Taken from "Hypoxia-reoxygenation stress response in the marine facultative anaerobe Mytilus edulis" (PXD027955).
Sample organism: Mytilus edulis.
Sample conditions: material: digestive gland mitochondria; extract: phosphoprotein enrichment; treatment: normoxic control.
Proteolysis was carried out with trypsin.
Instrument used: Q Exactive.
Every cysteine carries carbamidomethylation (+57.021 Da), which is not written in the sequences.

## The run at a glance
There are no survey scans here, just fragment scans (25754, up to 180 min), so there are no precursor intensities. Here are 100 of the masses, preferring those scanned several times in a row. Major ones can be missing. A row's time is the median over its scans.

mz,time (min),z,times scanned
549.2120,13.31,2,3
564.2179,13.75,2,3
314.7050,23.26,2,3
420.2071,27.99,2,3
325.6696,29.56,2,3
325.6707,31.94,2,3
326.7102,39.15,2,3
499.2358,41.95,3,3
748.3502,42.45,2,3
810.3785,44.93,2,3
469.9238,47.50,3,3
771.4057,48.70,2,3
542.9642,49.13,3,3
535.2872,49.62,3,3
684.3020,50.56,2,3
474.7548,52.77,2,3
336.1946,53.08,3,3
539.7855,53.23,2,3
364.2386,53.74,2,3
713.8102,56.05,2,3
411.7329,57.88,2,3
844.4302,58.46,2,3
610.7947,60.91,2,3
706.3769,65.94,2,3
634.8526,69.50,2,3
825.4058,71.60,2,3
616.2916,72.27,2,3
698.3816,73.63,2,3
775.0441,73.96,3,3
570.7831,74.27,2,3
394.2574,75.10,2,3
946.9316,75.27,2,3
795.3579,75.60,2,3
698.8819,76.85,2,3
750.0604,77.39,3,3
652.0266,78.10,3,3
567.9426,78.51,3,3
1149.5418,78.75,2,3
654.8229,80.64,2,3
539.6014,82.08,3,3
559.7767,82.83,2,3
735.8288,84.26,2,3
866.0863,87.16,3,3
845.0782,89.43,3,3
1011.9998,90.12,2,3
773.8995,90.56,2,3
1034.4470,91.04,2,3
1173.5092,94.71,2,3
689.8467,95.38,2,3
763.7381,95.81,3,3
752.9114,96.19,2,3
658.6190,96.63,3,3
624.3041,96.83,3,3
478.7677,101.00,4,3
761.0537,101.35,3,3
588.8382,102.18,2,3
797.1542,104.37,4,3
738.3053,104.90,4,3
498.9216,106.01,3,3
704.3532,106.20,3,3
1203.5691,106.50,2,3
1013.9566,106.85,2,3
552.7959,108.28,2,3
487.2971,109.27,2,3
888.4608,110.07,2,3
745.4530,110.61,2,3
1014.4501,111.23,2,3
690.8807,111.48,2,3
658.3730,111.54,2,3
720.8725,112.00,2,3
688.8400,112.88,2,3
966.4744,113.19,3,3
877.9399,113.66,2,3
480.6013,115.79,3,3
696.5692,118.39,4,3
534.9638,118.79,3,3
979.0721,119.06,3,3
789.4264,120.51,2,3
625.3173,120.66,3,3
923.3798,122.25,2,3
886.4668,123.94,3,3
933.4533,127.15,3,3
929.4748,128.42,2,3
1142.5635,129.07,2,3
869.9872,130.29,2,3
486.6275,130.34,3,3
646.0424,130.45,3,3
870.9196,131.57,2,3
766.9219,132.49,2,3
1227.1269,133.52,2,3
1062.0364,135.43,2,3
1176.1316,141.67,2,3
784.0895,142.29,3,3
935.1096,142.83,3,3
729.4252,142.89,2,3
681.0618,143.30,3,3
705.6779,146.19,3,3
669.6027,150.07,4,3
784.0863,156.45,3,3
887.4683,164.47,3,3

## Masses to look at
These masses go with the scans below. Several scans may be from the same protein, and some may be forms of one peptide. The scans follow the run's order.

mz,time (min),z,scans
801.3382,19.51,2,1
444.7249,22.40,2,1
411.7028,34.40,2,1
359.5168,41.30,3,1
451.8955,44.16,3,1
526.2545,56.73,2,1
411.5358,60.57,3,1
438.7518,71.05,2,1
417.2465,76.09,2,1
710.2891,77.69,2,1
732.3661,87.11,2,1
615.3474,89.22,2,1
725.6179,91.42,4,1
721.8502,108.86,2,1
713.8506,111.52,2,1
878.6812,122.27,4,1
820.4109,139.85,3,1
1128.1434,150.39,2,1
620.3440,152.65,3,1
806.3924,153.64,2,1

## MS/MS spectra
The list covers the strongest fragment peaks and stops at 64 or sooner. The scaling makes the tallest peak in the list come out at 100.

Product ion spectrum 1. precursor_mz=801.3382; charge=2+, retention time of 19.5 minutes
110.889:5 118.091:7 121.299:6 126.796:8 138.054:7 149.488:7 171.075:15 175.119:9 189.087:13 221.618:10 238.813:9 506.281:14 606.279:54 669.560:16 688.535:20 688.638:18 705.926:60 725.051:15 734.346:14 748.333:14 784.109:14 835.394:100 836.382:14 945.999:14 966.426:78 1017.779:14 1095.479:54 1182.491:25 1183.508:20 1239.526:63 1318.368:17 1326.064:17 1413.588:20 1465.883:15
Proposed sequence: STSSGSEMTQNTESR
Confidence: 99%
Labelled peaks:
110.889 5 ?
118.091 7 ?
121.299 6 ?
126.796 8 ?
138.054 7 ?
149.488 7 ?
171.075 15 b2-18
175.119 9 y1
189.087 13 b2
221.618 10 ?
238.813 9 ?
506.281 14 ?
606.279 54 y5
669.560 16 ?
688.535 20 ?
688.638 18 ?
705.926 60 ?
725.051 15 ?
734.346 14 y6
748.333 14 ?
784.109 14 ?
835.394 100 y7
836.382 14 ?
945.999 14 ?
966.426 78 y8
1017.779 14 ?
1095.479 54 y9
1182.491 25 y10
1183.508 20 ?
1239.526 63 y11
1318.368 17 ?
1326.064 17 ?
1413.588 20 y13
1465.883 15 ?

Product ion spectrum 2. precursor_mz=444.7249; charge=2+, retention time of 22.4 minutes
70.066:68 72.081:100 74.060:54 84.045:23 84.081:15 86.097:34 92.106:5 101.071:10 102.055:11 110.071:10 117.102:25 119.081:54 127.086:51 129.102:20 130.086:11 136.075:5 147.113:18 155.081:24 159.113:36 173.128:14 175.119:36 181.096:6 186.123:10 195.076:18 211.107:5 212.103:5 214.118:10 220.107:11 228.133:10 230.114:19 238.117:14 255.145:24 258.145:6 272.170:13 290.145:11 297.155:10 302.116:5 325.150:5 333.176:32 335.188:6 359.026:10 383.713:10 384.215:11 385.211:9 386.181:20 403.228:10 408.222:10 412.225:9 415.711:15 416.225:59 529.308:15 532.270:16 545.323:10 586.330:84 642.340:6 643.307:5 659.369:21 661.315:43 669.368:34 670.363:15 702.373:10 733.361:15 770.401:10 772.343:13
Proposed sequence: VQEEIDR
Confidence: 85%
Labelled peaks:
70.066 68 ?
72.081 100 imm(V)
74.060 54 ?
84.045 23 imm(E-18)
84.081 15 ?
86.097 34 imm(L/I)
92.106 5 ?
101.071 10 imm(Q)
102.055 11 imm(E)
110.071 10 ?
117.102 25 ?
119.081 54 ?
127.086 51 ?
129.102 20 ?
130.086 11 ?
136.075 5 ?
147.113 18 ?
155.081 24 ?
159.113 36 ?
173.128 14 ?
175.119 36 y1
181.096 6 ?
186.123 10 ?
195.076 18 ?
211.107 5 b2-17
212.103 5 ?
214.118 10 ?
220.107 11 ?
228.133 10 b2
230.114 19 ?
238.117 14 ?
255.145 24 ?
258.145 6 ?
272.170 13 ?
290.145 11 y2
297.155 10 ?
302.116 5 ?
325.150 5 ?
333.176 32 ?
335.188 6 ?
359.026 10 ?
383.713 10 ?
384.215 11 ?
385.211 9 ?
386.181 20 y6-18(2+)
403.228 10 y3
408.222 10 ?
412.225 9 ?
415.711 15 ?
416.225 59 ?
529.308 15 ?
532.270 16 y4
545.323 10 ?
586.330 84 ?
642.340 6 ?
643.307 5 y5-18
659.369 21 ?
661.315 43 y5
669.368 34 ?
670.363 15 ?
702.373 10 ?
733.361 15 ?
770.401 10 ?
772.343 13 y6-17

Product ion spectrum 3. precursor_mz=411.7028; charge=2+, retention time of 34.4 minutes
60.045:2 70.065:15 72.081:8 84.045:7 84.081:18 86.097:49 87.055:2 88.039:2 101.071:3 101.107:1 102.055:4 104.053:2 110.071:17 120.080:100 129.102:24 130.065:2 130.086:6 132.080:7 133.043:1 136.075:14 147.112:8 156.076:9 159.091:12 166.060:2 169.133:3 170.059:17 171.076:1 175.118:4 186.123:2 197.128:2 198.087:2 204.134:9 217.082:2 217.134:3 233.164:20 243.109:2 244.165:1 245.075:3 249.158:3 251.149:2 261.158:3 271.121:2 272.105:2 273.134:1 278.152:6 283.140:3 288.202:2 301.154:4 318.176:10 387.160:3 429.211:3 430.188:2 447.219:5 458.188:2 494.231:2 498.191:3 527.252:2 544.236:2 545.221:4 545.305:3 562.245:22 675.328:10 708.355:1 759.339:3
Proposed sequence: FLDENGK
Confidence: 98%
Labelled peaks:
60.045 2 ?
70.065 15 ?
72.081 8 ?
84.045 7 imm(E-18)
84.081 18 imm(K-17)
86.097 49 imm(L/I)
87.055 2 imm(N)
88.039 2 imm(D)
101.071 3 ?
101.107 1 imm(K)
102.055 4 imm(E)
104.053 2 ?
110.071 17 ?
120.080 100 imm(F)
129.102 24 y1-18
130.065 2 ?
130.086 6 y1-17
132.080 7 ?
133.043 1 ?
136.075 14 ?
147.112 8 y1
156.076 9 ?
159.091 12 ?
166.060 2 ?
169.133 3 ?
170.059 17 ?
171.076 1 ?
175.118 4 ?
186.123 2 y2-18
197.128 2 ?
198.087 2 ?
204.134 9 y2
217.082 2 int(DE-28)
217.134 3 ?
233.164 20 a2
243.109 2 ?
244.165 1 ?
245.075 3 int(DE)
249.158 3 ?
251.149 2 ?
261.158 3 b2
271.121 2 ?
272.105 2 ?
273.134 1 ?
278.152 6 ?
283.140 3 ?
288.202 2 ?
301.154 4 y3-17
318.176 10 y3
387.160 3 ?
429.211 3 y4-18
430.188 2 y4-17
447.219 5 y4
458.188 2 ?
494.231 2 ?
498.191 3 ?
527.252 2 ?
544.236 2 y5-18
545.221 4 y5-17
545.305 3 ?
562.245 22 y5
675.328 10 y6
708.355 1 ?
759.339 3 ?

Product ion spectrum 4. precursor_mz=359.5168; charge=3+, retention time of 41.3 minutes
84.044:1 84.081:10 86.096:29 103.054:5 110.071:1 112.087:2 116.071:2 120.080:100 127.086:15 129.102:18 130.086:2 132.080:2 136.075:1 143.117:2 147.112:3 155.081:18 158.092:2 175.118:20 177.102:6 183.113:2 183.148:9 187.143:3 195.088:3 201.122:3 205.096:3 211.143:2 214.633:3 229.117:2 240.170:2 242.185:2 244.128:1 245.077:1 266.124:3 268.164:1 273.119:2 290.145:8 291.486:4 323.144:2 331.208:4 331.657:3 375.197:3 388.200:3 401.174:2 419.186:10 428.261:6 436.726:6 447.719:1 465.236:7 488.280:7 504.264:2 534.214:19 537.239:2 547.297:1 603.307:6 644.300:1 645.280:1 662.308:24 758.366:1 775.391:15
Proposed sequence: FGPLKDEDR
Confidence: 99%
Labelled peaks:
84.044 1 imm(E-18)
84.081 10 imm(K-17)
86.096 29 imm(L/I)
103.054 5 ?
110.071 1 ?
112.087 2 imm(R-17)
116.071 2 ?
120.080 100 imm(F)
127.086 15 int(GP-28)
129.102 18 ?
130.086 2 ?
132.080 2 ?
136.075 1 ?
143.117 2 ?
147.112 3 ?
155.081 18 int(GP)
158.092 2 y1-17
175.118 20 y1
177.102 6 a2
183.113 2 ?
183.148 9 int(PL-28)
187.143 3 ?
195.088 3 ?
201.122 3 ?
205.096 3 b2
211.143 2 int(PL)
214.633 3 ?
229.117 2 ?
240.170 2 ?
242.185 2 int(LK)
244.128 1 int(KD)
245.077 1 int(DE)
266.124 3 ?
268.164 1 int(GPL)
273.119 2 y2-17
290.145 8 y2
291.486 4 y7(3+)
323.144 2 y5-17(2+)
331.208 4 ?
331.657 3 y5(2+)
375.197 3 ?
388.200 3 y6(2+)
401.174 2 y3-18
419.186 10 y3
428.261 6 ?
436.726 6 y7(2+)
447.719 1 ?
465.236 7 y8(2+)
488.280 7 ?
504.264 2 ?
534.214 19 y4
537.239 2 ?
547.297 1 ?
603.307 6 ?
644.300 1 y5-18
645.280 1 y5-17
662.308 24 y5
758.366 1 y6-17
775.391 15 y6

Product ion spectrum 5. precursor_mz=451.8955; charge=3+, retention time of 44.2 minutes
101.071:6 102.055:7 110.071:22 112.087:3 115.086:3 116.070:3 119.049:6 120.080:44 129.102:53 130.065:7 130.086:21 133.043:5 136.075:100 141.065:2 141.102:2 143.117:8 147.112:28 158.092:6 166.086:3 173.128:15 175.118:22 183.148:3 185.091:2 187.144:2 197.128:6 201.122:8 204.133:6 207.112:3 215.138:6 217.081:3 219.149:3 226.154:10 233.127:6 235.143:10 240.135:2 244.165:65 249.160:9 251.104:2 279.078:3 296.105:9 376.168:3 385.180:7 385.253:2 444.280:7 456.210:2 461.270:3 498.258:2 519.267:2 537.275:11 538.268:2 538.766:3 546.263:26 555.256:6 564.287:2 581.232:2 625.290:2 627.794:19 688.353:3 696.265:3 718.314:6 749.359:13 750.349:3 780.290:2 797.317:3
Proposed sequence: unidentified

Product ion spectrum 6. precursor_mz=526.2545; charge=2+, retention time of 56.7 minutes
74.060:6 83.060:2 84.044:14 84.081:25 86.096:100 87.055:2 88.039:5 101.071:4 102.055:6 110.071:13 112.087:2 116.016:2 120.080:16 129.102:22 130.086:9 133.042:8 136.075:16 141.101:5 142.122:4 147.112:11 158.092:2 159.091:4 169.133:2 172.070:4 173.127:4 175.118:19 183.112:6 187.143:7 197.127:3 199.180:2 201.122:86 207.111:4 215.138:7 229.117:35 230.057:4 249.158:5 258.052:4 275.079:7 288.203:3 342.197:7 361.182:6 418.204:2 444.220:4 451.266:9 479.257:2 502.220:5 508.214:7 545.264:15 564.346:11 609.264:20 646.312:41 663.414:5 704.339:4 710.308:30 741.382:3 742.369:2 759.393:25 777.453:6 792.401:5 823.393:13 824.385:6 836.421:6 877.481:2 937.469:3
Proposed sequence: DLLTTM[Oxidation]GER
Confidence: 90%
Labelled peaks:
74.060 6 imm(T)
83.060 2 ?
84.044 14 imm(E-18)
84.081 25 ?
86.096 100 imm(L/I)
87.055 2 ?
88.039 5 a1
101.071 4 ?
102.055 6 imm(E)
110.071 13 ?
112.087 2 imm(R-17)
116.016 2 ?
120.080 16 ?
129.102 22 ?
130.086 9 ?
133.042 8 ?
136.075 16 ?
141.101 5 ?
142.122 4 ?
147.112 11 ?
158.092 2 y1-17
159.091 4 ?
169.133 2 ?
172.070 4 ?
173.127 4 ?
175.118 19 y1
183.112 6 ?
187.143 7 int(LT-28)
197.127 3 int(LT-18)
199.180 2 ?
201.122 86 a2
207.111 4 ?
215.138 7 int(LT)
229.117 35 b2
230.057 4 ?
249.158 5 ?
258.052 4 ?
275.079 7 ?
288.203 3 ?
342.197 7 b3
361.182 6 y3
418.204 2 ?
444.220 4 y4-64
451.266 9 ?
479.257 2 ?
502.220 5 ?
508.214 7 y4
545.264 15 y5-64
564.346 11 ?
609.264 20 y5
646.312 41 y6-64
663.414 5 ?
704.339 4 ?
710.308 30 y6
741.382 3 ?
742.369 2 ?
759.393 25 y7-64
777.453 6 ?
792.401 5 ?
823.393 13 y7
824.385 6 ?
836.421 6 ?
877.481 2 ?
937.469 3 ?

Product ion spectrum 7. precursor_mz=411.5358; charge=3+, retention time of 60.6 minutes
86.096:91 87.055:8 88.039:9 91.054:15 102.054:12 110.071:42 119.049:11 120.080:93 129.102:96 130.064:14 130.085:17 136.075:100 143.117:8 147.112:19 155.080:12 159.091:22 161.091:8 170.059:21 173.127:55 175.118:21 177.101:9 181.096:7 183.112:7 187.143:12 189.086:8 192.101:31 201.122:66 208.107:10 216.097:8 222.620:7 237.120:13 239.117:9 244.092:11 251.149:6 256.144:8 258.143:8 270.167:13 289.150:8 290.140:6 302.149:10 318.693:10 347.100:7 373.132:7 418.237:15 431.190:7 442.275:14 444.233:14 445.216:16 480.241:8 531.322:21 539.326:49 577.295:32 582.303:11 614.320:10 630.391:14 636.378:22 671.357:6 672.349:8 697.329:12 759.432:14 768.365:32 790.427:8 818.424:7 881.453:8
Proposed sequence: YTSLADCFKK
Confidence: 99%
Labelled peaks:
86.096 91 imm(L/I)
87.055 8 ?
88.039 9 imm(D)
91.054 15 ?
102.054 12 ?
110.071 42 ?
119.049 11 ?
120.080 93 imm(F)
129.102 96 y1-18
130.064 14 ?
130.085 17 y1-17
136.075 100 imm(Y)
143.117 8 ?
147.112 19 y1
155.080 12 ?
159.091 22 ?
161.091 8 ?
170.059 21 ?
173.127 55 ?
175.118 21 ?
177.101 9 ?
181.096 7 ?
183.112 7 ?
187.143 12 ?
189.086 8 ?
192.101 31 ?
201.122 66 ?
208.107 10 ?
216.097 8 ?
222.620 7 ?
237.120 13 a2
239.117 9 ?
244.092 11 ?
251.149 6 ?
256.144 8 ?
258.143 8 ?
270.167 13 ?
289.150 8 ?
290.140 6 ?
302.149 10 ?
318.693 10 ?
347.100 7 int(ADC)
373.132 7 ?
418.237 15 ?
431.190 7 ?
442.275 14 ?
444.233 14 ?
445.216 16 ?
480.241 8 ?
531.322 21 ?
539.326 49 ?
577.295 32 ?
582.303 11 y4
614.320 10 ?
630.391 14 ?
636.378 22 ?
671.357 6 ?
672.349 8 ?
697.329 12 y5
759.432 14 ?
768.365 32 y6
790.427 8 ?
818.424 7 ?
881.453 8 y7

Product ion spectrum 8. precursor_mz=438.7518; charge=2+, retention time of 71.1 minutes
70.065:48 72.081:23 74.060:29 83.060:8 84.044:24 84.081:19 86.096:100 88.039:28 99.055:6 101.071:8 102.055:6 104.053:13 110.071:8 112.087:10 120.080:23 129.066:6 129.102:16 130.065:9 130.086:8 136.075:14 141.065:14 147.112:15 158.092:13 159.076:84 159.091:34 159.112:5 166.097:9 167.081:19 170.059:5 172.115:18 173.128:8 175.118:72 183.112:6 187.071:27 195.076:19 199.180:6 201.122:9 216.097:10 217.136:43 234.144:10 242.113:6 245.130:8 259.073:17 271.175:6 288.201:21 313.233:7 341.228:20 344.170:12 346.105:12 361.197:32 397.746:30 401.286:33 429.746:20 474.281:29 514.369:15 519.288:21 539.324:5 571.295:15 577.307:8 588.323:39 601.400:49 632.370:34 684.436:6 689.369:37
Proposed sequence: QM[Oxidation]SLLLR
Confidence: 90%
Labelled peaks:
70.065 48 ?
72.081 23 ?
74.060 29 ?
83.060 8 ?
84.044 24 imm(Q-17)
84.081 19 ?
86.096 100 imm(L/I)
88.039 28 ?
99.055 6 ?
101.071 8 a1
102.055 6 ?
104.053 13 imm(M)
110.071 8 ?
112.087 10 imm(R-17)
120.080 23 ?
129.066 6 ?
129.102 16 ?
130.065 9 ?
130.086 8 ?
136.075 14 ?
141.065 14 ?
147.112 15 ?
158.092 13 y1-17
159.076 84 ?
159.091 34 ?
159.112 5 ?
166.097 9 ?
167.081 19 ?
170.059 5 ?
172.115 18 ?
173.128 8 ?
175.118 72 y1
183.112 6 ?
187.071 27 ?
195.076 19 ?
199.180 6 ?
201.122 9 ?
216.097 10 ?
217.136 43 ?
234.144 10 ?
242.113 6 ?
245.130 8 ?
259.073 17 b2-17
271.175 6 y2-17
288.201 21 y2
313.233 7 ?
341.228 20 ?
344.170 12 ?
346.105 12 b3-17
361.197 32 ?
397.746 30 ?
401.286 33 y3
429.746 20 prec-18(2+)
474.281 29 ?
514.369 15 y4
519.288 21 ?
539.324 5 ?
571.295 15 ?
577.307 8 ?
588.323 39 ?
601.400 49 y5
632.370 34 ?
684.436 6 y6-64
689.369 37 ?

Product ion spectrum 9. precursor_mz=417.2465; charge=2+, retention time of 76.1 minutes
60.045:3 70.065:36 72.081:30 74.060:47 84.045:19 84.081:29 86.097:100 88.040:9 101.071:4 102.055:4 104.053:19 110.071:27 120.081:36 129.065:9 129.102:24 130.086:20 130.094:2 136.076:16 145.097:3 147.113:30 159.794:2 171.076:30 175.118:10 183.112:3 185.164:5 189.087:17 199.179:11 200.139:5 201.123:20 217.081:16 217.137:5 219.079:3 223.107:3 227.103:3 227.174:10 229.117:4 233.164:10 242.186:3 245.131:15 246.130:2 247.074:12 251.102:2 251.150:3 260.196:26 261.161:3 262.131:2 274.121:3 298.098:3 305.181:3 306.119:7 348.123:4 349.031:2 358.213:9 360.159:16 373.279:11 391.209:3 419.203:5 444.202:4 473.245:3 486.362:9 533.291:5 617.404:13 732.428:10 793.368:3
Proposed sequence: TDMLILK
Confidence: 90%
Labelled peaks:
60.045 3 ?
70.065 36 ?
72.081 30 ?
74.060 47 a1
84.045 19 ?
84.081 29 imm(K-17)
86.097 100 imm(L/I)
88.040 9 imm(D)
101.071 4 ?
102.055 4 ?
104.053 19 imm(M)
110.071 27 ?
120.081 36 ?
129.065 9 ?
129.102 24 y1-18
130.086 20 y1-17
130.094 2 ?
136.076 16 ?
145.097 3 ?
147.113 30 y1
159.794 2 ?
171.076 30 ?
175.118 10 ?
183.112 3 ?
185.164 5 ?
189.087 17 a2
199.179 11 int(LI-28)
200.139 5 ?
201.123 20 ?
217.081 16 b2
217.137 5 int(ML-28)
219.079 3 int(DM-28)
223.107 3 ?
227.103 3 ?
227.174 10 int(LI)
229.117 4 ?
233.164 10 ?
242.186 3 y2-18
245.131 15 int(ML)
246.130 2 ?
247.074 12 int(DM)
251.102 2 ?
251.150 3 ?
260.196 26 y2
261.161 3 ?
262.131 2 ?
274.121 3 ?
298.098 3 ?
305.181 3 ?
306.119 7 ?
348.123 4 b3
349.031 2 ?
358.213 9 int(MLI)
360.159 16 int(DML)
373.279 11 y3
391.209 3 ?
419.203 5 ?
444.202 4 ?
473.245 3 int(DMLI)
486.362 9 y4
533.291 5 ?
617.404 13 y5
732.428 10 y6
793.368 3 ?

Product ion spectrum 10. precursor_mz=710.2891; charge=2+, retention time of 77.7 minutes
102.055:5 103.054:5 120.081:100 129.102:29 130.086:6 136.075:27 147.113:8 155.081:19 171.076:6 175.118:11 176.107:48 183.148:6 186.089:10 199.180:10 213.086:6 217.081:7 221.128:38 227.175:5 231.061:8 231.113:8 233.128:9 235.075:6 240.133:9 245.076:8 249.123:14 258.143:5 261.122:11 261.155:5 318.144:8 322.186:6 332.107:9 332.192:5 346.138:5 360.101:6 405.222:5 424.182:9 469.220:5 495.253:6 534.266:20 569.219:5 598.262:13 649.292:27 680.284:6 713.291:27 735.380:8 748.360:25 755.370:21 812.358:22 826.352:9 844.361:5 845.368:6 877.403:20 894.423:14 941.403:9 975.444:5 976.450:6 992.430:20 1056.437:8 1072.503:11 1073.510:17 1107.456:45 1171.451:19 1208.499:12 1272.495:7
Proposed sequence: FTDDEVDEM[Oxidation]FR
Confidence: 99%
Labelled peaks:
102.055 5 imm(E)
103.054 5 ?
120.081 100 imm(F)
129.102 29 ?
130.086 6 ?
136.075 27 ?
147.113 8 ?
155.081 19 ?
171.076 6 ?
175.118 11 y1
176.107 48 ?
183.148 6 ?
186.089 10 ?
199.180 10 ?
213.086 6 ?
217.081 7 ?
221.128 38 a2
227.175 5 ?
231.061 8 ?
231.113 8 b2-18
233.128 9 ?
235.075 6 ?
240.133 9 ?
245.076 8 ?
249.123 14 b2
258.143 5 ?
261.122 11 ?
261.155 5 ?
318.144 8 ?
322.186 6 y2
332.107 9 int(TDD)
332.192 5 ?
346.138 5 b3-18
360.101 6 int(DDE)
405.222 5 y3-64
424.182 9 ?
469.220 5 y3
495.253 6 ?
534.266 20 y4-64
569.219 5 ?
598.262 13 y4
649.292 27 y5-64
680.284 6 ?
713.291 27 y5
735.380 8 ?
748.360 25 y6-64
755.370 21 ?
812.358 22 y6
826.352 9 ?
844.361 5 ?
845.368 6 ?
877.403 20 y7-64
894.423 14 ?
941.403 9 y7
975.444 5 ?
976.450 6 ?
992.430 20 y8-64
1056.437 8 y8
1072.503 11 ?
1073.510 17 ?
1107.456 45 y9-64
1171.451 19 y9
1208.499 12 y10-64
1272.495 7 y10

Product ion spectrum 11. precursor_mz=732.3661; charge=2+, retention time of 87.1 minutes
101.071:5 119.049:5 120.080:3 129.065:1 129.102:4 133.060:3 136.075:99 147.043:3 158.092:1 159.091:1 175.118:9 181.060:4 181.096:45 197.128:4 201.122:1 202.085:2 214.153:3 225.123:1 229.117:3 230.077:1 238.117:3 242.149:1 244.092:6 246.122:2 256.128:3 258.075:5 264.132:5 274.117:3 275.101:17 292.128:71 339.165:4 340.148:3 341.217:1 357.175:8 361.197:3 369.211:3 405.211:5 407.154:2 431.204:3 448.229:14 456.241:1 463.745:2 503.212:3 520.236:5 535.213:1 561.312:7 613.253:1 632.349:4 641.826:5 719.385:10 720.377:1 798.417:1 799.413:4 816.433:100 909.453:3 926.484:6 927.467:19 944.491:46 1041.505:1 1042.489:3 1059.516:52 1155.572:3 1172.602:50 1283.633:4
Proposed sequence: YQIDQPSAISWR
Confidence: 99%
Labelled peaks:
101.071 5 imm(Q)
119.049 5 ?
120.080 3 ?
129.065 1 ?
129.102 4 ?
133.060 3 ?
136.075 99 imm(Y)
147.043 3 ?
158.092 1 y1-17
159.091 1 imm(W)
175.118 9 y1
181.060 4 ?
181.096 45 ?
197.128 4 ?
201.122 1 int(IS)
202.085 2 ?
214.153 3 int(QI-28)
225.123 1 ?
229.117 3 int(ID)
230.077 1 ?
238.117 3 int(PSA-18)
242.149 1 int(QI)
244.092 6 int(DQ)
246.122 2 ?
256.128 3 int(PSA)
258.075 5 ?
264.132 5 a2
274.117 3 b2-18
275.101 17 b2-17
292.128 71 b2
339.165 4 ?
340.148 3 ?
341.217 1 ?
357.175 8 int(QID)
361.197 3 y2
369.211 3 int(PSAI)
405.211 5 b3
407.154 2 ?
431.204 3 y3-17
448.229 14 y3
456.241 1 int(PSAIS)
463.745 2 y8-18(2+)
503.212 3 b4-17
520.236 5 b4
535.213 1 ?
561.312 7 y4
613.253 1 ?
632.349 4 y5
641.826 5 y11-18(2+)
719.385 10 y6
720.377 1 ?
798.417 1 y7-18
799.413 4 y7-17
816.433 100 y7
909.453 3 ?
926.484 6 y8-18
927.467 19 y8-17
944.491 46 y8
1041.505 1 y9-18
1042.489 3 y9-17
1059.516 52 y9
1155.572 3 y10-17
1172.602 50 y10
1283.633 4 y11-17

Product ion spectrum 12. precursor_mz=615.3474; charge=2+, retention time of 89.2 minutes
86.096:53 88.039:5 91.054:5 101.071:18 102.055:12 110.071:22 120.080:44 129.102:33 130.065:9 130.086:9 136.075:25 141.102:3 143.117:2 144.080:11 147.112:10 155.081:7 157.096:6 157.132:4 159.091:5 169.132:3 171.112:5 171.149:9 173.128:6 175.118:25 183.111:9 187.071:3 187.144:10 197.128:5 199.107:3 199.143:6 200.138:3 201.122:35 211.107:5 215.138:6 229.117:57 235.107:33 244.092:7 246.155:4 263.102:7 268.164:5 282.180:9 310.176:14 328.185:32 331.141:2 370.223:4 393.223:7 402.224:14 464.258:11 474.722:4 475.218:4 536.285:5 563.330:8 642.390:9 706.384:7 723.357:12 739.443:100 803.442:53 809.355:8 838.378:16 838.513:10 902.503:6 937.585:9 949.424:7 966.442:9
Proposed sequence: EVVVPGLTIM[Oxidation]R
Confidence: 99%
Labelled peaks:
86.096 53 imm(L/I)
88.039 5 ?
91.054 5 ?
101.071 18 ?
102.055 12 a1
110.071 22 ?
120.080 44 ?
129.102 33 ?
130.065 9 ?
130.086 9 ?
136.075 25 ?
141.102 3 ?
143.117 2 ?
144.080 11 ?
147.112 10 ?
155.081 7 ?
157.096 6 ?
157.132 4 ?
159.091 5 ?
169.132 3 ?
171.112 5 ?
171.149 9 ?
173.128 6 ?
175.118 25 y1
183.111 9 ?
187.071 3 ?
187.144 10 ?
197.128 5 ?
199.107 3 ?
199.143 6 ?
200.138 3 ?
201.122 35 a2
211.107 5 b2-18
215.138 6 ?
229.117 57 b2
235.107 33 ?
244.092 7 ?
246.155 4 ?
263.102 7 ?
268.164 5 int(PGL)
282.180 9 ?
310.176 14 b3-18
328.185 32 b3
331.141 2 ?
370.223 4 y7-64(2+)
393.223 7 y7-18(2+)
402.224 14 y7(2+)
464.258 11 ?
474.722 4 ?
475.218 4 ?
536.285 5 y4
563.330 8 ?
642.390 9 y6-64
706.384 7 y6
723.357 12 ?
739.443 100 y7-64
803.442 53 y7
809.355 8 ?
838.378 16 ?
838.513 10 y8-64
902.503 6 y8
937.585 9 y9-64
949.424 7 ?
966.442 9 ?

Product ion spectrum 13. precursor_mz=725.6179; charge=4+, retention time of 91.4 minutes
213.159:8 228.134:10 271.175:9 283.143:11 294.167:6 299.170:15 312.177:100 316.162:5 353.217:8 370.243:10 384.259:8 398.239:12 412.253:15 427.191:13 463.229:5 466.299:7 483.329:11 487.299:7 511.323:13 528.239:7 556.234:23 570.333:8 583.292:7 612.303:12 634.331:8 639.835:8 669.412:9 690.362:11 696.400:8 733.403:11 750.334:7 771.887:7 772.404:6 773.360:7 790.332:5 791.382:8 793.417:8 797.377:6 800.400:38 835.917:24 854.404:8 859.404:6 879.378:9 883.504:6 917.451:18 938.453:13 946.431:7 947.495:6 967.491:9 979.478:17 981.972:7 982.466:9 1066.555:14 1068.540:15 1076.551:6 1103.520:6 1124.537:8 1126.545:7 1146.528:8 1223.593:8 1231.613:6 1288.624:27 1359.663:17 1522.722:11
Proposed sequence: VAGGLLPSGGQEYAGYTLNLGNSRPDHR
Confidence: 99%
Labelled peaks:
213.159 8 ?
228.134 10 b3
271.175 9 ?
283.143 11 ?
294.167 6 y2-18
299.170 15 int(AGGL)
312.177 100 y2
316.162 5 ?
353.217 8 ?
370.243 10 a5
384.259 8 ?
398.239 12 b5
412.253 15 ?
427.191 13 int(PSGGQ)
463.229 5 ?
466.299 7 ?
483.329 11 a6
487.299 7 ?
511.323 13 b6
528.239 7 ?
556.234 23 int(PSGGQE)
570.333 8 ?
583.292 7 y10(2+)
612.303 12 ?
634.331 8 ?
639.835 8 y11(2+)
669.412 9 ?
690.362 11 y12(2+)
696.400 8 ?
733.403 11 ?
750.334 7 ?
771.887 7 y13(2+)
772.404 6 ?
773.360 7 ?
790.332 5 ?
791.382 8 ?
793.417 8 ?
797.377 6 ?
800.400 38 y14(2+)
835.917 24 y15(2+)
854.404 8 ?
859.404 6 ?
879.378 9 ?
883.504 6 ?
917.451 18 y16(2+)
938.453 13 y8
946.431 7 ?
947.495 6 ?
967.491 9 ?
979.478 17 ?
981.972 7 y17(2+)
982.466 9 y17(2+) M+1
1066.555 14 b12
1068.540 15 ?
1076.551 6 ?
1103.520 6 ?
1124.537 8 ?
1126.545 7 ?
1146.528 8 y21(2+)
1223.593 8 ?
1231.613 6 ?
1288.624 27 ?
1359.663 17 ?
1522.722 11 ?

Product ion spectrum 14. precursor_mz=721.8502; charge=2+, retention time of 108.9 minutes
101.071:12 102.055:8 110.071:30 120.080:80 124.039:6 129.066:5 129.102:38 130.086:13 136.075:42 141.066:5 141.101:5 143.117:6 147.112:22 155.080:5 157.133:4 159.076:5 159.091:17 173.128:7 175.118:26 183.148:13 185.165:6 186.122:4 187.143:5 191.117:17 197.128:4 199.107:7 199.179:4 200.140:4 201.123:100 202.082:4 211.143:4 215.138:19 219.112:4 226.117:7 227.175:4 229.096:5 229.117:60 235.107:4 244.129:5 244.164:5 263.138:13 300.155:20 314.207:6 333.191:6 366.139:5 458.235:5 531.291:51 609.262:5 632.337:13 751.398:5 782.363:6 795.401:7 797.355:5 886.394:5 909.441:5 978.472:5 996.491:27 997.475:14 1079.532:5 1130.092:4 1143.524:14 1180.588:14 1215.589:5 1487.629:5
Proposed sequence: DIAFSNYTPTWK
Confidence: 99%
Labelled peaks:
101.071 12 ?
102.055 8 ?
110.071 30 ?
120.080 80 imm(F)
124.039 6 ?
129.066 5 ?
129.102 38 y1-18
130.086 13 y1-17
136.075 42 imm(Y)
141.066 5 ?
141.101 5 ?
143.117 6 ?
147.112 22 y1
155.080 5 ?
157.133 4 ?
159.076 5 ?
159.091 17 imm(W)
173.128 7 ?
175.118 26 ?
183.148 13 ?
185.165 6 ?
186.122 4 ?
187.143 5 ?
191.117 17 int(AF-28)
197.128 4 ?
199.107 7 int(TP)
199.179 4 ?
200.140 4 ?
201.123 100 a2
202.082 4 int(SN)
211.143 4 ?
215.138 19 ?
219.112 4 int(AF)
226.117 7 ?
227.175 4 ?
229.096 5 ?
229.117 60 b2
235.107 4 int(FS)
244.129 5 ?
244.164 5 ?
263.138 13 ?
300.155 20 b3
314.207 6 ?
333.191 6 y2
366.139 5 ?
458.235 5 ?
531.291 51 y4
609.262 5 ?
632.337 13 y5
751.398 5 ?
782.363 6 ?
795.401 7 y6
797.355 5 ?
886.394 5 ?
909.441 5 y7
978.472 5 y8-18
996.491 27 ?
997.475 14 ?
1079.532 5 ?
1130.092 4 ?
1143.524 14 ?
1180.588 14 ?
1215.589 5 ?
1487.629 5 ?

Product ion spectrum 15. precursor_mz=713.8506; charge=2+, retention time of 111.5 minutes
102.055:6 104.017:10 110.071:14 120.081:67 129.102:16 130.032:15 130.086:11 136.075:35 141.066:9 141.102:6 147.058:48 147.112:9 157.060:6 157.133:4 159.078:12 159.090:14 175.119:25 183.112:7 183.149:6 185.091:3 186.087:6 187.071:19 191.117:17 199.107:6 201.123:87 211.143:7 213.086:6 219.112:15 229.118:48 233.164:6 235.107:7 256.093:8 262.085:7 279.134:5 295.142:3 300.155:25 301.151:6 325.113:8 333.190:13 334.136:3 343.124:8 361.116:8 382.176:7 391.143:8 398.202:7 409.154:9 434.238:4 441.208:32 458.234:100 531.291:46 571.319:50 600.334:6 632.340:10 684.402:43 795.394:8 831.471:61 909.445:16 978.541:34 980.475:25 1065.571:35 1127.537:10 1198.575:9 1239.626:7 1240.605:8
Proposed sequence: DIAFANYTPTWK
Confidence: 99%
Labelled peaks:
102.055 6 ?
104.017 10 ?
110.071 14 ?
120.081 67 imm(F)
129.102 16 y1-18
130.032 15 ?
130.086 11 y1-17
136.075 35 imm(Y)
141.066 9 ?
141.102 6 ?
147.058 48 ?
147.112 9 y1
157.060 6 ?
157.133 4 ?
159.078 12 ?
159.090 14 imm(W)
175.119 25 ?
183.112 7 ?
183.149 6 ?
185.091 3 ?
186.087 6 ?
187.071 19 ?
191.117 17 ?
199.107 6 ?
201.123 87 a2
211.143 7 ?
213.086 6 ?
219.112 15 ?
229.118 48 b2
233.164 6 ?
235.107 7 ?
256.093 8 ?
262.085 7 ?
279.134 5 ?
295.142 3 ?
300.155 25 b3
301.151 6 ?
325.113 8 ?
333.190 13 y2
334.136 3 ?
343.124 8 ?
361.116 8 ?
382.176 7 ?
391.143 8 ?
398.202 7 y6(2+)
409.154 9 ?
434.238 4 y3
441.208 32 ?
458.234 100 ?
531.291 46 y4
571.319 50 ?
600.334 6 ?
632.340 10 y5
684.402 43 ?
795.394 8 y6
831.471 61 ?
909.445 16 y7
978.541 34 ?
980.475 25 y8
1065.571 35 ?
1127.537 10 y9
1198.575 9 y10
1239.626 7 ?
1240.605 8 ?

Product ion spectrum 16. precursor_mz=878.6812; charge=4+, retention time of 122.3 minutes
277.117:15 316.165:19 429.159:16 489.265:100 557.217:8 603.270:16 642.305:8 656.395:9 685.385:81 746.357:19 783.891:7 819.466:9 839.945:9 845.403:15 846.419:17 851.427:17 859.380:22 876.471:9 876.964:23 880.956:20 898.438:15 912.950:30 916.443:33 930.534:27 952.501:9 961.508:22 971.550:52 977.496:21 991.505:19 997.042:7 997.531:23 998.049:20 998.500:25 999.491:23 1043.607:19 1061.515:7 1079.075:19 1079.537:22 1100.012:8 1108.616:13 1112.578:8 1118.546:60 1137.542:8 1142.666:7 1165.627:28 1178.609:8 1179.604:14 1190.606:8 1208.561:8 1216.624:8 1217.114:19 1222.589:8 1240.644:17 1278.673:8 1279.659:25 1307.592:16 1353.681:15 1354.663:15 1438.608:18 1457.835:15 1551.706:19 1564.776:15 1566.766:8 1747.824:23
Proposed sequence: TLECVIEAYPVPSEDQITWTHENIPVPSSAK isolated at M+1
Confidence: 90%
Labelled peaks:
277.117 15 ?
316.165 19 ?
429.159 16 int(PSED)
489.265 100 y5
557.217 8 int(PSEDQ)
603.270 16 b5
642.305 8 ?
656.395 9 ?
685.385 81 y7
746.357 19 ?
783.891 7 y14(2+)
819.466 9 ?
839.945 9 ?
845.403 15 b7
846.419 17 ?
851.427 17 ?
859.380 22 ?
876.471 9 ?
876.964 23 ?
880.956 20 ?
898.438 15 b8-18
912.950 30 ?
916.443 33 b8
930.534 27 ?
952.501 9 ?
961.508 22 ?
971.550 52 ?
977.496 21 ?
991.505 19 ?
997.042 7 ?
997.531 23 ?
998.049 20 ?
998.500 25 ?
999.491 23 ?
1043.607 19 ?
1061.515 7 ?
1079.075 19 ?
1079.537 22 ?
1100.012 8 ?
1108.616 13 ?
1112.578 8 ?
1118.546 60 y20(2+)
1137.542 8 ?
1142.666 7 ?
1165.627 28 ?
1178.609 8 y11
1179.604 14 y11 M+1
1190.606 8 ?
1208.561 8 ?
1216.624 8 ?
1217.114 19 ?
1222.589 8 ?
1240.644 17 ?
1278.673 8 ?
1279.659 25 y12
1307.592 16 ?
1353.681 15 ?
1354.663 15 b12-18
1438.608 18 ?
1457.835 15 ?
1551.706 19 ?
1564.776 15 ?
1566.766 8 y14
1747.824 23 ?

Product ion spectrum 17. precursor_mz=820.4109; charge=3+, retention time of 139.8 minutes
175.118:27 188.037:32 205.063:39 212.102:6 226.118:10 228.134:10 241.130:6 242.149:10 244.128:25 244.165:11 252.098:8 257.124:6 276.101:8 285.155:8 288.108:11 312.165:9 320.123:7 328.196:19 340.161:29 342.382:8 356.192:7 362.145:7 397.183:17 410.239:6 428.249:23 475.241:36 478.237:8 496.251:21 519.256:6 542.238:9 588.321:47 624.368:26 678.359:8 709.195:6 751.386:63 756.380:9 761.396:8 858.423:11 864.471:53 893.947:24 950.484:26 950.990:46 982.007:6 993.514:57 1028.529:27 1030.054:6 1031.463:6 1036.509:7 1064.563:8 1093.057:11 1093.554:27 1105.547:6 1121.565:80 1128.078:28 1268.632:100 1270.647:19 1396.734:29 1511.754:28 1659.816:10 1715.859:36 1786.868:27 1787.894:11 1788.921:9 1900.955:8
Proposed sequence: no reliable match

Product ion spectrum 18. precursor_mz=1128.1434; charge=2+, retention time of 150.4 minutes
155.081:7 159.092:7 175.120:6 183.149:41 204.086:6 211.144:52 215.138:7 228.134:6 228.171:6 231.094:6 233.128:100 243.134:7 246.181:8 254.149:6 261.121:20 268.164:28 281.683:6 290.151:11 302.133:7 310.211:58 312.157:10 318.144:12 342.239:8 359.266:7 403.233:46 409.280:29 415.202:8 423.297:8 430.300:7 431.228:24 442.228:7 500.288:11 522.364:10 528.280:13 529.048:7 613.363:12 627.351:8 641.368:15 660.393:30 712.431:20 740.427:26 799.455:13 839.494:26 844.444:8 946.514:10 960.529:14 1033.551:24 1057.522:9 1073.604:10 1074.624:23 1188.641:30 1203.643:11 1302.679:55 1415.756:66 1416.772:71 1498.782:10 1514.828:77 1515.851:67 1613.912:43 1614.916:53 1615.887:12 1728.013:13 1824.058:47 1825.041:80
Proposed sequence: LGPYPIVVLNDINSVTEALVK isolated at M+1
Confidence: 99%
Labelled peaks:
155.081 7 ?
159.092 7 ?
175.120 6 ?
183.149 41 ?
204.086 6 ?
211.144 52 ?
215.138 7 ?
228.134 6 ?
228.171 6 y2-18
231.094 6 ?
233.128 100 ?
243.134 7 ?
246.181 8 y2
254.149 6 ?
261.121 20 ?
268.164 28 b3
281.683 6 ?
290.151 11 ?
302.133 7 int(TEA)
310.211 58 int(PIV)
312.157 10 ?
318.144 12 int(GPY)
342.239 8 y3-17
359.266 7 y3
403.233 46 a4
409.280 29 int(PIVV)
415.202 8 ?
423.297 8 ?
430.300 7 y4
431.228 24 b4
442.228 7 int(VLND)
500.288 11 a5
522.364 10 int(PIVVL)
528.280 13 b5
529.048 7 ?
613.363 12 a6
627.351 8 ?
641.368 15 b6
660.393 30 y6
712.431 20 a7
740.427 26 b7
799.455 13 ?
839.494 26 b8
844.444 8 ?
946.514 10 ?
960.529 14 y9
1033.551 24 ?
1057.522 9 ?
1073.604 10 y10
1074.624 23 ?
1188.641 30 y11
1203.643 11 ?
1302.679 55 y12
1415.756 66 y13
1416.772 71 ?
1498.782 10 ?
1514.828 77 y14
1515.851 67 ?
1613.912 43 y15
1614.916 53 y15 M+1
1615.887 12 ?
1728.013 13 ?
1824.058 47 y17
1825.041 80 ?

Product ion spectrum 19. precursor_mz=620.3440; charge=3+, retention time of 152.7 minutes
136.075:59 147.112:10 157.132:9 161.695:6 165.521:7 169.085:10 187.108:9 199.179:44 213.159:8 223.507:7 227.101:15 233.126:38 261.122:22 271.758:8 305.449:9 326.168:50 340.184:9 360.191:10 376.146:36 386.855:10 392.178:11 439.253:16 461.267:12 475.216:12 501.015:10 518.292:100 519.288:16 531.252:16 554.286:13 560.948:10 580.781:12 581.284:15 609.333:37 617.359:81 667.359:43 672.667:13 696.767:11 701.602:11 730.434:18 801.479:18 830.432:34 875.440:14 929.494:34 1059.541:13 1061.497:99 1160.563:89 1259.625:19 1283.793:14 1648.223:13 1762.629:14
Proposed sequence: LPEVLDYVEAIVGSNIK
Confidence: 99%
Labelled peaks:
136.075 59 imm(Y)
147.112 10 y1
157.132 9 ?
161.695 6 ?
165.521 7 ?
169.085 10 ?
187.108 9 ?
199.179 44 ?
213.159 8 ?
223.507 7 ?
227.101 15 ?
233.126 38 ?
261.122 22 ?
271.758 8 ?
305.449 9 ?
326.168 50 int(PEV)
340.184 9 b3
360.191 10 ?
376.146 36 ?
386.855 10 ?
392.178 11 int(LDY)
439.253 16 b4
461.267 12 y4
475.216 12 ?
501.015 10 ?
518.292 100 y5
519.288 16 ?
531.252 16 ?
554.286 13 ?
560.948 10 ?
580.781 12 ?
581.284 15 ?
609.333 37 ?
617.359 81 y6
667.359 43 b6
672.667 13 ?
696.767 11 ?
701.602 11 ?
730.434 18 y7
801.479 18 y8
830.432 34 b7
875.440 14 ?
929.494 34 b8
1059.541 13 ?
1061.497 99 ?
1160.563 89 ?
1259.625 19 ?
1283.793 14 ?
1648.223 13 ?
1762.629 14 ?

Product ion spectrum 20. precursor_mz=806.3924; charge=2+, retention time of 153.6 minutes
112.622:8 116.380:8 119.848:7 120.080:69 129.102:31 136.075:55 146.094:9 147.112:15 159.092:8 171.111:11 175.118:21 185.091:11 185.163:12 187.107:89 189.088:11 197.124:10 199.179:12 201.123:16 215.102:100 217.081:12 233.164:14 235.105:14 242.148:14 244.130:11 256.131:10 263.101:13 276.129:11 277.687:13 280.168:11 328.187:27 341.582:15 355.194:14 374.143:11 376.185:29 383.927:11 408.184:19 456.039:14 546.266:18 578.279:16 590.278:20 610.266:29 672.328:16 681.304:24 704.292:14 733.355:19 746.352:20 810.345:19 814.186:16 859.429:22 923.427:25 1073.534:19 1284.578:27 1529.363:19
Proposed sequence: DVIFDVLEAMAM[Oxidation]NK
Confidence: 85%
Alternative assignments: DVIFDVLEAM[Oxidation]AMNK, probability 15%
Positional isomers that this scan does not fully resolve.
Labelled peaks (first sequence):
112.622 8 ?
116.380 8 ?
119.848 7 ?
120.080 69 imm(F)
129.102 31 y1-18
136.075 55 ?
146.094 9 ?
147.112 15 y1
159.092 8 ?
171.111 11 ?
175.118 21 ?
185.091 11 ?
185.163 12 ?
187.107 89 a2
189.088 11 ?
197.124 10 ?
199.179 12 ?
201.123 16 ?
215.102 100 b2
217.081 12 ?
233.164 14 ?
235.105 14 int(FD-28)
242.148 14 ?
244.130 11 y2-17
256.131 10 ?
263.101 13 int(FD)
276.129 11 ?
277.687 13 ?
280.168 11 ?
328.187 27 b3
341.582 15 ?
355.194 14 ?
374.143 11 ?
376.185 29 int(IFD)
383.927 11 ?
408.184 19 y3
456.039 14 ?
546.266 18 y5-64
578.279 16 ?
590.278 20 b5
610.266 29 y5
672.328 16 ?
681.304 24 y6
704.292 14 ?
733.355 19 ?
746.352 20 y7-64
810.345 19 y7
814.186 16 ?
859.429 22 y8-64
923.427 25 y8
1073.534 19 ?
1284.578 27 y11
1529.363 19 ?

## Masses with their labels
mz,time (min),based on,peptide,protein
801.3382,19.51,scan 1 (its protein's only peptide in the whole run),STSSGSEMTQNTESR,PTGER4 (A0A8S3SAD7) (rests on one peptide)
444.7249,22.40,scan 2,VQEEIDR,Steroid 21-hydroxylase (A0A8S3THV2)
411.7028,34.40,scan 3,FLDENGK,Steroid 21-hydroxylase (A0A8S3THV2)
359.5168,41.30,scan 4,FGPLKDEDR,NDUFV1 (A0A8S3TF75)
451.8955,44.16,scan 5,unlabelled,-
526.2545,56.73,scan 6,DLLTTM[Oxidation]GER,EF-hand domain-containing protein (A0A8S3TTY2)
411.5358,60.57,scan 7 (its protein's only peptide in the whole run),YTSLADCFKK,Mitochondrial 2-oxodicarboxylate carrier (A0A8S3SRH6) (rests on one peptide)
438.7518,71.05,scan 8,QM[Oxidation]SLLLR,ATP synthase subunit alpha (A0A8S3UNN8)
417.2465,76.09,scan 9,TDMLILK,PSMD1 (A0A8S3UG90)
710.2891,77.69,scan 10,FTDDEVDEM[Oxidation]FR,EF-hand domain-containing protein (A0A8S3TTY2)
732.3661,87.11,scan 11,YQIDQPSAISWR,Ig-like domain-containing protein (A0A8S3TS56)
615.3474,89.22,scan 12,EVVVPGLTIM[Oxidation]R,phytanoyl-CoA dioxygenase (A0A8S3R9S9)
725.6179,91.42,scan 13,VAGGLLPSGGQEYAGYTLNLGNSRPDHR,Ig-like domain-containing protein (A0A8S3TS56)
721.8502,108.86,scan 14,DIAFSNYTPTWK,a variant or close relative of Steroid 21-hydroxylase (A0A8S3THV2)
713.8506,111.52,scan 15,DIAFANYTPTWK,Steroid 21-hydroxylase (A0A8S3THV2)
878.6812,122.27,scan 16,TLECVIEAYPVPSEDQITWTHENIPVPSSAK isolated at M+1,Ig-like domain-containing protein (A0A8S3TS56)
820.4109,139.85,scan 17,unlabelled,-
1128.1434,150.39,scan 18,LGPYPIVVLNDINSVTEALVK isolated at M+1,a variant or close relative of Steroid 21-hydroxylase (A0A8S3THV2)
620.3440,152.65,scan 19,LPEVLDYVEAIVGSNIK,phytanoyl-CoA dioxygenase (A0A8S3R9S9)
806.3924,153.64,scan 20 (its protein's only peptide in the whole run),DVIFDVLEAMAM[Oxidation]NK (site uncertain),beta-N-acetylhexosaminidase (A0A8S3S577) (rests on one peptide)

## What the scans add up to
- Scans 2, 3, 14, 15 and 18: 5 peptides of Steroid 21-hydroxylase (MEDL_43517, A0A8S3THV2) or of its close relatives.
- Scans 6 and 10: 2 peptides of EF-hand domain-containing protein (MEDL_49627, A0A8S3TTY2). These scans cover residues 132-151 of its 176 residues.
- Scans 11, 13 and 16: 3 peptides of Ig-like domain-containing protein (MEDL_45308, A0A8S3TS56). These scans cover residues 89-100, 176-203 and 247-277 of its 365 residues.
- Scans 12 and 19: 2 peptides of phytanoyl-CoA dioxygenase (MEDL_18002, A0A8S3R9S9). These scans cover residues 83-93 and 127-143 of its 289 residues.